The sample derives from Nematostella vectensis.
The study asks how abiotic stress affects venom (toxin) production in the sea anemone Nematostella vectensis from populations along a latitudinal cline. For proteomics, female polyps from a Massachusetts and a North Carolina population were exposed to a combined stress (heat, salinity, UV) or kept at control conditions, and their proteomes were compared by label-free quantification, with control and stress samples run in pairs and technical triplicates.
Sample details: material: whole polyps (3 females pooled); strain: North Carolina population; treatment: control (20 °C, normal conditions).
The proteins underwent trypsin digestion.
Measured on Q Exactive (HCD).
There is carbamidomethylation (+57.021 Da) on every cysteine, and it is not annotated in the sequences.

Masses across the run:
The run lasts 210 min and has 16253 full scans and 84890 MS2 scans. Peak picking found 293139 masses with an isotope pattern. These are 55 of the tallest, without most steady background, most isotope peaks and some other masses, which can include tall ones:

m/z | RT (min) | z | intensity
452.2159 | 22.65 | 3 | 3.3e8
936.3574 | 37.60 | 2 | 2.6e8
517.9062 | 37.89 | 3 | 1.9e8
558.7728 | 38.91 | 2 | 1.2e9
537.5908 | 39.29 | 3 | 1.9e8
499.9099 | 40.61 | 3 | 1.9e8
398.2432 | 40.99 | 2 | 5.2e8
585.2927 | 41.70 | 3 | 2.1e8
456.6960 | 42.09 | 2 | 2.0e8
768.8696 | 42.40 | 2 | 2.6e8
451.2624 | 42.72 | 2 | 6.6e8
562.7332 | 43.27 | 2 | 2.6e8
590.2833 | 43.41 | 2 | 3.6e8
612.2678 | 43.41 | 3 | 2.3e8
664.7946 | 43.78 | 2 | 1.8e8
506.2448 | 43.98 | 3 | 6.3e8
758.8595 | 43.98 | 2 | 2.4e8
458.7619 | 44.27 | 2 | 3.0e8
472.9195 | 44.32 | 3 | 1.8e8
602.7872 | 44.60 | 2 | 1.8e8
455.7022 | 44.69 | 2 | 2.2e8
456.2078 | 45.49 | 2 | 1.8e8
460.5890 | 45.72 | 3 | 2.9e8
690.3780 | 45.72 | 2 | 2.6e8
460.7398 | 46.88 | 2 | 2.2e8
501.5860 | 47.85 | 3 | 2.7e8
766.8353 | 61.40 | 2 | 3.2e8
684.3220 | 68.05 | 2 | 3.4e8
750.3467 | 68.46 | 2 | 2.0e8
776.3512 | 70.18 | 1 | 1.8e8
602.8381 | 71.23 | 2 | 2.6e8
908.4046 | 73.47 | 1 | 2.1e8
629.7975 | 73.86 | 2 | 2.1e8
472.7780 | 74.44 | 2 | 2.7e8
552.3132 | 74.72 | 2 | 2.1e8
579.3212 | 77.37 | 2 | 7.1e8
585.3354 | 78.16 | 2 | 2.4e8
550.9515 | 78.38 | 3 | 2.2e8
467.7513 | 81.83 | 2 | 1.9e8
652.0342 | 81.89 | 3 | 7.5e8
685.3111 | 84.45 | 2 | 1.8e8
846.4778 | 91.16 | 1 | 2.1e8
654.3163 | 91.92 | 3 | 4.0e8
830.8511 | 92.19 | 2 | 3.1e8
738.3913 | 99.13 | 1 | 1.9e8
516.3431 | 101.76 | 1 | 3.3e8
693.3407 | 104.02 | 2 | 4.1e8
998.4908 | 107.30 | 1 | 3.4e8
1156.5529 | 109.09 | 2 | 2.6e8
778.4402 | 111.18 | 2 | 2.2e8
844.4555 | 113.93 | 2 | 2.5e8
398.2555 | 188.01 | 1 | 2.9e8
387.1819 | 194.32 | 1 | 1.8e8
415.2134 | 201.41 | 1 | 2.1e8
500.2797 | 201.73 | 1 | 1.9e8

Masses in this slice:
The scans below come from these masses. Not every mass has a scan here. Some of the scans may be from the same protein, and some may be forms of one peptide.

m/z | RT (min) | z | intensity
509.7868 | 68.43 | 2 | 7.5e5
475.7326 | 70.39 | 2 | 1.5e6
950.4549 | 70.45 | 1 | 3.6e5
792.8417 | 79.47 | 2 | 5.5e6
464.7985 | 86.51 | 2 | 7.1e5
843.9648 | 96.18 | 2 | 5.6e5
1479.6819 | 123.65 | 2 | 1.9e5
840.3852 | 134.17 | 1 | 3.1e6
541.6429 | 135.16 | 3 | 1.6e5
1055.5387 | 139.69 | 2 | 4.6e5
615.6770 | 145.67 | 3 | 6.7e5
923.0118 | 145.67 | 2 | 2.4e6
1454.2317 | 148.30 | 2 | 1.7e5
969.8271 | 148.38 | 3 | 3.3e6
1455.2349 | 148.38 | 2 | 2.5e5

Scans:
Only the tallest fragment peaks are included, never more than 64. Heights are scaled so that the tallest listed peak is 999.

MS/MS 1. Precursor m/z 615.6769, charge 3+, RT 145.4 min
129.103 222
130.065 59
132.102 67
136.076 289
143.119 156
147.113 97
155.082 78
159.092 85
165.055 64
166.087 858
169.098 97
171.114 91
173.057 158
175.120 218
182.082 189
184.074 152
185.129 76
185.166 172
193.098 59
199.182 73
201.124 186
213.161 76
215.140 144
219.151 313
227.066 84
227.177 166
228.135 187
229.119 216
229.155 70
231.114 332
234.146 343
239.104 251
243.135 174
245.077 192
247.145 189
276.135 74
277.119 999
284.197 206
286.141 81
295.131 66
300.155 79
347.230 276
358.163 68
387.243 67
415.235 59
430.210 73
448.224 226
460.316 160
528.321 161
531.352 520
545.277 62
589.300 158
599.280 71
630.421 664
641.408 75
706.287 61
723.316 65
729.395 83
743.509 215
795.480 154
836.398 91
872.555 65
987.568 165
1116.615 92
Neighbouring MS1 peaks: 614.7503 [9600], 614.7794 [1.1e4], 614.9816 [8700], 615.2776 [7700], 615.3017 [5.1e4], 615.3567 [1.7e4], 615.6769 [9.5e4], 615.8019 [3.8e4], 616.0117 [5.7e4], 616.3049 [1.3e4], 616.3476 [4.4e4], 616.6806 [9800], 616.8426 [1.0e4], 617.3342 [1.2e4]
Fragment matches: 129.103 (y1-18); 147.113 (y1); 219.151 (a2); 234.146 (y2); 247.145 (b2); 284.197 (internal-IVA); 347.230 (y3); 358.163 (internal-IED); 430.210 (b4-18); 448.224 (b4); 460.316 (y4); 531.352 (y5); 545.277 (b5); 599.280 (b6-17); 630.421 (y6); 729.395 (b7); 743.509 (y7); 872.555 (y8); 987.568 (y9); 1116.615 (y10)
Candidate sequences: {"FVSNPAIEDEIVALLSK": 0.99}

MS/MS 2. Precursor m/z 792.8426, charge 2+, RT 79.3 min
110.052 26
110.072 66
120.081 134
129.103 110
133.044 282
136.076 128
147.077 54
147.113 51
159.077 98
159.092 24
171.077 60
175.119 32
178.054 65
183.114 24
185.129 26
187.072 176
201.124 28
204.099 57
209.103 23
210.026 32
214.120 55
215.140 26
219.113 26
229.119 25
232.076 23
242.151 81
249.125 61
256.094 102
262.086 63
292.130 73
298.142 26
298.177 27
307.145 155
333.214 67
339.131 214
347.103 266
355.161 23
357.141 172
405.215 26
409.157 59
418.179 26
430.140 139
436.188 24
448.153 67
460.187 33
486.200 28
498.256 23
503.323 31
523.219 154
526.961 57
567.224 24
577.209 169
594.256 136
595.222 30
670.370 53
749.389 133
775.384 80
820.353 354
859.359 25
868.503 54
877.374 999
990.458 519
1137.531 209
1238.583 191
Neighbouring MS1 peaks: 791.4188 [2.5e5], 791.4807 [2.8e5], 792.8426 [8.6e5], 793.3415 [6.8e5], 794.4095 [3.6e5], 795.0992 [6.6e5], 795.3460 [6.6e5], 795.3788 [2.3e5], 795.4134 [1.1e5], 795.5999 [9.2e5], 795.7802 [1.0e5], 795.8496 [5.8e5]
Fragment matches: 120.081 (imm(F)); 129.103 (y1-18); 133.044 (imm(C(cam))); 147.113 (y1); 159.077 (a2); 187.072 (b2); 232.076 (internal-AC); 249.125 (internal-TF); 262.086 (internal-CT); 298.142 (internal-PEA); 307.145 (y2); 347.103 (b3); 355.161 (internal-GPEA); 409.157 (internal-CTF); 418.179 (y3-18); 430.140 (b4-18); 436.188 (y3); 448.153 (b4); 523.219 (y4); 567.224 (a5); 577.209 (b5-18); 594.256 (y5); 595.222 (b5); 820.353 (y7); 859.359 (y8-18); 877.374 (y8); 990.458 (y9); 1137.531 (y10); 1238.583 (y11)
Candidate sequences: {"DACTFLGPEASECK": 0.99}

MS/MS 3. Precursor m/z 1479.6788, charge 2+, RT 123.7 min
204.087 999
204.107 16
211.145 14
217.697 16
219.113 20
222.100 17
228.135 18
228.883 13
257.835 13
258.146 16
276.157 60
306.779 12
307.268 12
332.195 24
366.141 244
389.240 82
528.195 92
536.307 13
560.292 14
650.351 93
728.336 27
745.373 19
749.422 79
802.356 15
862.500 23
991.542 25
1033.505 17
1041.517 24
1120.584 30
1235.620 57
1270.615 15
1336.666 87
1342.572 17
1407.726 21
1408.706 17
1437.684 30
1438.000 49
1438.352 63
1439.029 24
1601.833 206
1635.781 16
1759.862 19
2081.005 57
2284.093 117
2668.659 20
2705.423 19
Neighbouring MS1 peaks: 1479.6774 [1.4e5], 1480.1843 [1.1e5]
Fragment matches: 204.087 (ox HexNAc); 219.113 (b2); 228.135 (internal-LN); 258.146 (y2-18); 276.157 (y2); 332.195 (b3); 366.141 (ox HexHexNAc); 389.240 (y3); 528.195 (ox Hex2HexNAc); 536.307 (y4); 560.292 (b5); 650.351 (y5); 728.336 (b7-17); 745.373 (b7); 749.422 (y6); 862.500 (y7); 991.542 (y8); 1120.584 (y9); 1235.620 (y10); 1336.666 (y11); 1407.726 (y12); 1635.781 (y14); 2081.005 (Y0); 2284.093 (Y1)
Candidate sequences: {"AFLNNNATDEEIVNFLEK, glycosylated (about 876 Da of glycan, composition uncertain), taking the precursor as the M+1 isotope peak": 0.90}

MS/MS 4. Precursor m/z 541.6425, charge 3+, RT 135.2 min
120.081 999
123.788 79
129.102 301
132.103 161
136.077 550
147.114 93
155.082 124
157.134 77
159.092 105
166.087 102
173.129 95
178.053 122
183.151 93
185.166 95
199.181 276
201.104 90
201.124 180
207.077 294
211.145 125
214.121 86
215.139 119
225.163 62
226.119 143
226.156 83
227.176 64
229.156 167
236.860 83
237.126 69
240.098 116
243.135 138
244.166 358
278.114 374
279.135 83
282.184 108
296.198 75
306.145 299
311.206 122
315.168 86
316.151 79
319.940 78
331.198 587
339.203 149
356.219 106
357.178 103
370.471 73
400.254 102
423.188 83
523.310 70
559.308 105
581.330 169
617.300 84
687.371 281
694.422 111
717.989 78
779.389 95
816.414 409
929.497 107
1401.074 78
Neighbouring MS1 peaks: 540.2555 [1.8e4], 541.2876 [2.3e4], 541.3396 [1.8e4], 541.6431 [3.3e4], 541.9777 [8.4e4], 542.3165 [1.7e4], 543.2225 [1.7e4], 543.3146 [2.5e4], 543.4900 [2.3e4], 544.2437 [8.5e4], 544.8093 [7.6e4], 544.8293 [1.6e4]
Fragment matches: 129.102 (y1-18); 147.114 (y1); 155.082 (b2); 226.119 (b3); 226.156 (y2-18); 244.166 (y2); 282.184 (internal-PAL); 311.206 (a4); 316.151 (internal-EVS); 331.198 (y3); 339.203 (b4); 356.219 (internal-LIE); 357.178 (internal-QEV); 559.308 (y5); 581.330 (b6); 687.371 (y6); 694.422 (b7); 816.414 (y7); 929.497 (y8)
Candidate sequences: {"GPALIEILEQEVSPK": 0.99}

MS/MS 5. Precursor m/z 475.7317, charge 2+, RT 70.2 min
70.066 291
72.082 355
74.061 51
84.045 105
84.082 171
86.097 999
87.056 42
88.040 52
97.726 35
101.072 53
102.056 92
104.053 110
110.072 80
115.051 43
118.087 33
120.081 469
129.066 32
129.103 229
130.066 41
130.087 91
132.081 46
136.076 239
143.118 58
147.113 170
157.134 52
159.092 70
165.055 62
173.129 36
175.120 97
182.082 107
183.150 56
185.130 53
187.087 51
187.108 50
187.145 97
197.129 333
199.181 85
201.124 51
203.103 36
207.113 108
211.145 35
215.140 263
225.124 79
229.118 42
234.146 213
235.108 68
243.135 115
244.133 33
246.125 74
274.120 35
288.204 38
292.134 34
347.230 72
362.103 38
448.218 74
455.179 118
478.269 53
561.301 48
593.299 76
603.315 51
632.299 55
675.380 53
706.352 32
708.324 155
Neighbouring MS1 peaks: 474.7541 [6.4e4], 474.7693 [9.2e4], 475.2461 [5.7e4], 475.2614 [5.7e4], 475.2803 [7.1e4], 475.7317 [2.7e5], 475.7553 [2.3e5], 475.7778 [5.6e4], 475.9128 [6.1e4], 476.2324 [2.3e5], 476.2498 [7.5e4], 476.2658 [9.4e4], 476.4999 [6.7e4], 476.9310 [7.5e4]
Fragment matches: 84.045 (imm(E-18)); 84.082 (imm(K-17)); 86.097 (imm(L/I)); 88.040 (imm(D)); 102.056 (a1); 104.053 (imm(M)); 129.103 (y1-18); 130.087 (y1-17); 147.113 (y1); 215.140 (a2); 225.124 (b2-18); 234.146 (y2); 243.135 (b2); 347.230 (y3); 362.103 (internal-DDM); 455.179 (b4-18); 478.269 (y4); 593.299 (y5); 708.324 (y6)
Candidate sequences: {"ELDDMLSK": 0.99}

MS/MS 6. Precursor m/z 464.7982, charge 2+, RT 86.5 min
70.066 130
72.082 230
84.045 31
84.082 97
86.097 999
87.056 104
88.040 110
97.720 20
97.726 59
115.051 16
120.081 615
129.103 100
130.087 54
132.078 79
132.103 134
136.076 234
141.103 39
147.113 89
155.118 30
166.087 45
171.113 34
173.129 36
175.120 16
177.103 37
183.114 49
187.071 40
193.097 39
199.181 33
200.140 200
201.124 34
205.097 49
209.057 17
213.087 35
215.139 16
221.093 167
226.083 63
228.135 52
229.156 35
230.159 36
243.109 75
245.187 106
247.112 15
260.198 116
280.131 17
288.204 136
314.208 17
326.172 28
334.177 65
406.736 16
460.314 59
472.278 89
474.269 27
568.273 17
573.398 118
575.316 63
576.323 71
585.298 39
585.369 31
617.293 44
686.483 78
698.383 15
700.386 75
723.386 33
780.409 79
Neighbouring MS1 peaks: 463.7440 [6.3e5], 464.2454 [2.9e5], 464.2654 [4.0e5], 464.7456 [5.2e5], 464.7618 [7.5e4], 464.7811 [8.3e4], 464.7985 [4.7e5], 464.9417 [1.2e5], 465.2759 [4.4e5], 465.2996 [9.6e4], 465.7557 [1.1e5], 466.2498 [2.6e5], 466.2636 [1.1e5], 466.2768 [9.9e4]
Fragment matches: 84.045 (imm(Q-17)); 84.082 (imm(K-17)); 86.097 (imm(L/I)); 87.056 (a1); 129.103 (y1-18); 130.087 (y1-17); 147.113 (y1); 226.083 (b2-17); 243.109 (b2); 260.198 (y2); 314.208 (internal-ILS); 460.314 (y4); 573.398 (y5); 686.483 (y6)
Candidate sequences: {"NQILSLIK": 0.80}

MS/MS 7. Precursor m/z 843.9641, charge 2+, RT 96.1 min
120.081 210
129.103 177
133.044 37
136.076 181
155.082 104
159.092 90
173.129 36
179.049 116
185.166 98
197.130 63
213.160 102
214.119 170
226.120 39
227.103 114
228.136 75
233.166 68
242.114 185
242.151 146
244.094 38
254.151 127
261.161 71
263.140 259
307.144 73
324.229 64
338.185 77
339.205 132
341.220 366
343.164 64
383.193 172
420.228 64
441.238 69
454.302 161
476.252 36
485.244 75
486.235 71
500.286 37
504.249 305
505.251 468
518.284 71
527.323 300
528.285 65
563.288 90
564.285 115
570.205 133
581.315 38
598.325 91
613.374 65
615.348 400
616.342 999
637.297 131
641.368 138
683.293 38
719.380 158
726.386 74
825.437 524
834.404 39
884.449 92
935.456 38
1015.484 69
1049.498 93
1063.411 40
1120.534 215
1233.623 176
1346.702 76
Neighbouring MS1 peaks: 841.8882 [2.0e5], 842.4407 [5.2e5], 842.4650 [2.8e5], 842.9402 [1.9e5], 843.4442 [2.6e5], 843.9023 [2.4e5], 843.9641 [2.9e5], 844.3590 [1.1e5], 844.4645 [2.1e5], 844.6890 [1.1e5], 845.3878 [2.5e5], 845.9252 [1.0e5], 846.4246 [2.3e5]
Fragment matches: 129.103 (y1-18); 133.044 (imm(C(cam))); 185.166 (a2); 213.160 (b2); 307.144 (y2); 341.220 (b3); 420.228 (y3); 454.302 (b4); 504.249 (y4-17); 719.380 (y6); 834.404 (y7); 935.456 (y8); 1049.498 (y9); 1120.534 (y10); 1233.623 (y11); 1346.702 (y12)
Candidate sequences: {"VLQIIANTDPTTLCK": 0.99}

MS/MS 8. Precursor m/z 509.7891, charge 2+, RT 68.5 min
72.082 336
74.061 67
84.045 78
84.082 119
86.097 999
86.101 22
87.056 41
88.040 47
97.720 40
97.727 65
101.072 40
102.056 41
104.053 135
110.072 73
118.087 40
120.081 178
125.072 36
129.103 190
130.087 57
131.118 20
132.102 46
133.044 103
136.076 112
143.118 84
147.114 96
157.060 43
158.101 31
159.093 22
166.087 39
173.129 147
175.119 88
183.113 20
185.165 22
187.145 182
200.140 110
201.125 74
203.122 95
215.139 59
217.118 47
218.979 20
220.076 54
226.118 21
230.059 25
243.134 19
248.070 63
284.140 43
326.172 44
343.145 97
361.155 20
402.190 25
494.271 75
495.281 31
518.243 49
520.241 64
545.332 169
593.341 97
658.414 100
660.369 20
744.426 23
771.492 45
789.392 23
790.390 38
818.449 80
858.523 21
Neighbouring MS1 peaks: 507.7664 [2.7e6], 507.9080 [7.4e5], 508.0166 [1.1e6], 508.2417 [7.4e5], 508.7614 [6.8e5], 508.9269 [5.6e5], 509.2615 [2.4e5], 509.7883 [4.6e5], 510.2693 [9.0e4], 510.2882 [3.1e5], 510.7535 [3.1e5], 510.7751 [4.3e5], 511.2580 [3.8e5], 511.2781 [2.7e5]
Fragment matches: 74.061 (imm(T)); 84.082 (imm(K-17)); 86.097 (imm(L/I)); 129.103 (y1-18); 130.087 (y1-17); 133.044 (a1); 147.114 (y1); 220.076 (a2); 230.059 (b2-18); 248.070 (b2); 343.145 (b3-18); 361.155 (b3); 545.332 (y5); 658.414 (y6); 771.492 (y7); 858.523 (y8)
Candidate sequences: {"CSILPSTIK": 0.99}

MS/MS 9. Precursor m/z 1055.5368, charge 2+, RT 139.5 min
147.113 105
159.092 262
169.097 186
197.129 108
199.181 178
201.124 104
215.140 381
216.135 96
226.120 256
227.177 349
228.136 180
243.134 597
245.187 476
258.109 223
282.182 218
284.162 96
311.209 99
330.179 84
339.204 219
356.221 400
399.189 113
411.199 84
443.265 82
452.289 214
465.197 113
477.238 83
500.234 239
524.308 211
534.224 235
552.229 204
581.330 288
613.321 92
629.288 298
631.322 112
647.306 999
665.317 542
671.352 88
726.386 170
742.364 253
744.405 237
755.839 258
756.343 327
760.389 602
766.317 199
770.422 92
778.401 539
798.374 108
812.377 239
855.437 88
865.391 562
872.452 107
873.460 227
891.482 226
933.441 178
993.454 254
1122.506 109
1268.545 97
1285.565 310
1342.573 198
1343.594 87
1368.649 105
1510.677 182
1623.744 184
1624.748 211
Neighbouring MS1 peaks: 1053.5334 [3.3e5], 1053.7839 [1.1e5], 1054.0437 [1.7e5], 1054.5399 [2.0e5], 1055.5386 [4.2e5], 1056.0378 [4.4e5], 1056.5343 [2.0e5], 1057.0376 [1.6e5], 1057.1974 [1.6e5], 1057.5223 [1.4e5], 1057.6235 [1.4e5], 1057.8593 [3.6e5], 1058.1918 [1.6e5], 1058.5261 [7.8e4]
Fragment matches: 216.135 (b2); 226.120 (internal-GPA); 227.177 (y2-18); 245.187 (y2); 282.182 (internal-PAL); 339.204 (internal-GPAL); 356.221 (y3-18); 524.308 (internal-PALIE); 755.839 (b13^2); 756.343 (b13^2 isotope); 766.317 (b6); 812.377 (b14^2); 865.391 (b7); 933.441 (b16^2); 993.454 (b8); 1122.506 (b9); 1268.545 (b10-17); 1285.565 (b10); 1342.573 (b11); 1510.677 (b13); 1623.744 (b14); 1624.748 (b14 isotope)
Candidate sequences: {"SKCDQFVQEYGPALIEIL": 0.99}

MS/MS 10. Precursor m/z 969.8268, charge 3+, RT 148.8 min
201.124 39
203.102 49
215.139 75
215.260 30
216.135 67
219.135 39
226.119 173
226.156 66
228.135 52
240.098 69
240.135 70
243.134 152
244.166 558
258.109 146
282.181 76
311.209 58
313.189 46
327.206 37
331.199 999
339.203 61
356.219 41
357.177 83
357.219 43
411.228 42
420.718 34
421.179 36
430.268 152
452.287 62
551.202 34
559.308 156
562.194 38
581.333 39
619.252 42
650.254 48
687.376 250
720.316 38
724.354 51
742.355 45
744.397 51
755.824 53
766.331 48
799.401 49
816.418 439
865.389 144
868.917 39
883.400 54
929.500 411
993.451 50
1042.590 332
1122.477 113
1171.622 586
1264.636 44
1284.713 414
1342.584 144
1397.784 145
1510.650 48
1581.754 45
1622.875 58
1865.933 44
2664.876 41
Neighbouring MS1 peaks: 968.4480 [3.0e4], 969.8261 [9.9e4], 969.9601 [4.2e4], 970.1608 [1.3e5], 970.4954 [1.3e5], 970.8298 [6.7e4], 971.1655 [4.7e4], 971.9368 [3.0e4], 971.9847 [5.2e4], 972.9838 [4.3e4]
Compared with scan 9, the neutral mass is about 797.40 Da heavier. Recurring here: that scan's b2, b6, b7, b8, b11, b13 and b13^2. Moved by the same mass: scan 9's y2 to 1042.590 (y9 here).
Fragment matches: 215.139 (internal-IE-28); 216.135 (b2); 226.119 (internal-GPA); 226.156 (y2-18); 228.135 (internal-VQ); 240.098 (internal-QE-18); 243.134 (internal-IE); 244.166 (y2); 258.109 (internal-QE); 282.181 (internal-PAL); 313.189 (y3-18); 331.199 (y3); 339.203 (internal-GPAL); 356.219 (internal-LIE); 357.177 (internal-VQE); 430.268 (y4); 559.308 (y5); 619.252 (b5); 687.376 (y6); 720.316 (b12^2); 755.824 (b13^2); 766.331 (b6); 816.418 (y7); 865.389 (b7); 868.917 (b15^2); 929.500 (y8); 993.451 (b8); 1042.590 (y9); 1122.477 (b9); 1171.622 (y10); 1284.713 (y11); 1342.584 (b11); 1397.784 (y12); 1510.650 (b13); 1622.875 (y15)
Candidate sequences: {"SKCDQFVQEYGPALIEILEQEVSPK": 0.99}

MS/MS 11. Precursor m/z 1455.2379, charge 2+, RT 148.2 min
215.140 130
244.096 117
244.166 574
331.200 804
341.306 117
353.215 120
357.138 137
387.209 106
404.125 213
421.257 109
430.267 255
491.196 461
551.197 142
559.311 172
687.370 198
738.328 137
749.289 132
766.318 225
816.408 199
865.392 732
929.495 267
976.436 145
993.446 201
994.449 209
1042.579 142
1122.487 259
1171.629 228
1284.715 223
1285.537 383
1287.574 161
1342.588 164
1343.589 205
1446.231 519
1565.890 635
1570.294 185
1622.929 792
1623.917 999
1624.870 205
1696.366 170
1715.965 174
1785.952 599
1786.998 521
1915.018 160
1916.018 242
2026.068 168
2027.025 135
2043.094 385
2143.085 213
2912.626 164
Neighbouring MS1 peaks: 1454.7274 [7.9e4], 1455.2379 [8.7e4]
Fragment matches: 244.096 (internal-DQ); 244.166 (y2); 331.200 (y3); 404.125 (internal-CDQ); 430.267 (y4); 491.196 (b4); 551.197 (internal-CDQF); 559.311 (y5); 687.370 (y6); 738.328 (a6); 749.289 (b6-17); 766.318 (b6); 816.408 (y7); 865.392 (b7); 929.495 (y8); 976.436 (b8-17); 993.446 (b8); 994.449 (b8 isotope); 1042.579 (y9); 1122.487 (b9); 1171.629 (y10); 1284.715 (y11); 1285.537 (b10); 1342.588 (b11); 1343.589 (b11 isotope); 1565.890 (y14); 1622.929 (y15); 1785.952 (y16); 1915.018 (y17); 1916.018 (y17 isotope); 2026.068 (y18-17); 2043.094 (y18)
Candidate sequences: {"SKCDQFVQEYGPALIEILEQEVSPK at M+2": 0.99}

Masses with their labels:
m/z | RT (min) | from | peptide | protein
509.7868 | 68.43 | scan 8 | CSILPSTIK | Prosaposin (A7SXX5)
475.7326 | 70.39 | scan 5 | ELDDMLSK | Prosaposin (A7SXX5)
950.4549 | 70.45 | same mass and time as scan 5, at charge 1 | ELDDMLSK | Prosaposin (A7SXX5)
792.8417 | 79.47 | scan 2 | DACTFLGPEASECK | Prosaposin (A7SXX5)
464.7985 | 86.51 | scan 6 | NQILSLIK (uncertain) | Prosaposin (A7SXX5), if the peptide is right
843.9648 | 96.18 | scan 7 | VLQIIANTDPTTLCK | Prosaposin (A7SXX5)
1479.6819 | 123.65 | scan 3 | AFLNNNATDEEIVNFLEK, glycosylated (about 876 Da of glycan, composition uncertain), taking the precursor as the M+1 isotope peak | Prosaposin (A7SXX5)
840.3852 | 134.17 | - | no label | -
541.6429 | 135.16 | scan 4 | GPALIEILEQEVSPK | Prosaposin (A7SXX5)
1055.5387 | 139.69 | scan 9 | SKCDQFVQEYGPALIEIL | Prosaposin (A7SXX5)
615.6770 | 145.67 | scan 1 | FVSNPAIEDEIVALLSK | Prosaposin (A7SXX5)
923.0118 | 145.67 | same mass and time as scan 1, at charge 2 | FVSNPAIEDEIVALLSK | Prosaposin (A7SXX5)
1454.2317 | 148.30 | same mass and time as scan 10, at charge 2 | SKCDQFVQEYGPALIEILEQEVSPK | Prosaposin (A7SXX5)
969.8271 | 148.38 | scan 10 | SKCDQFVQEYGPALIEILEQEVSPK | Prosaposin (A7SXX5)
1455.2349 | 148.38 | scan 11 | SKCDQFVQEYGPALIEILEQEVSPK at M+2 | Prosaposin (A7SXX5)

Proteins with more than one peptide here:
- Scans 1, 2, 3, 4, 5, 7, 8, 9, 10 and 11: 9 peptides of Prosaposin (NEMVEDRAFT_v1g248018, A7SXX5). These scans cover residues 54-67, 143-159, 251-258, 273-306, 350-367 and 391-405 of its 468 residues. Scan 6 may belong here too.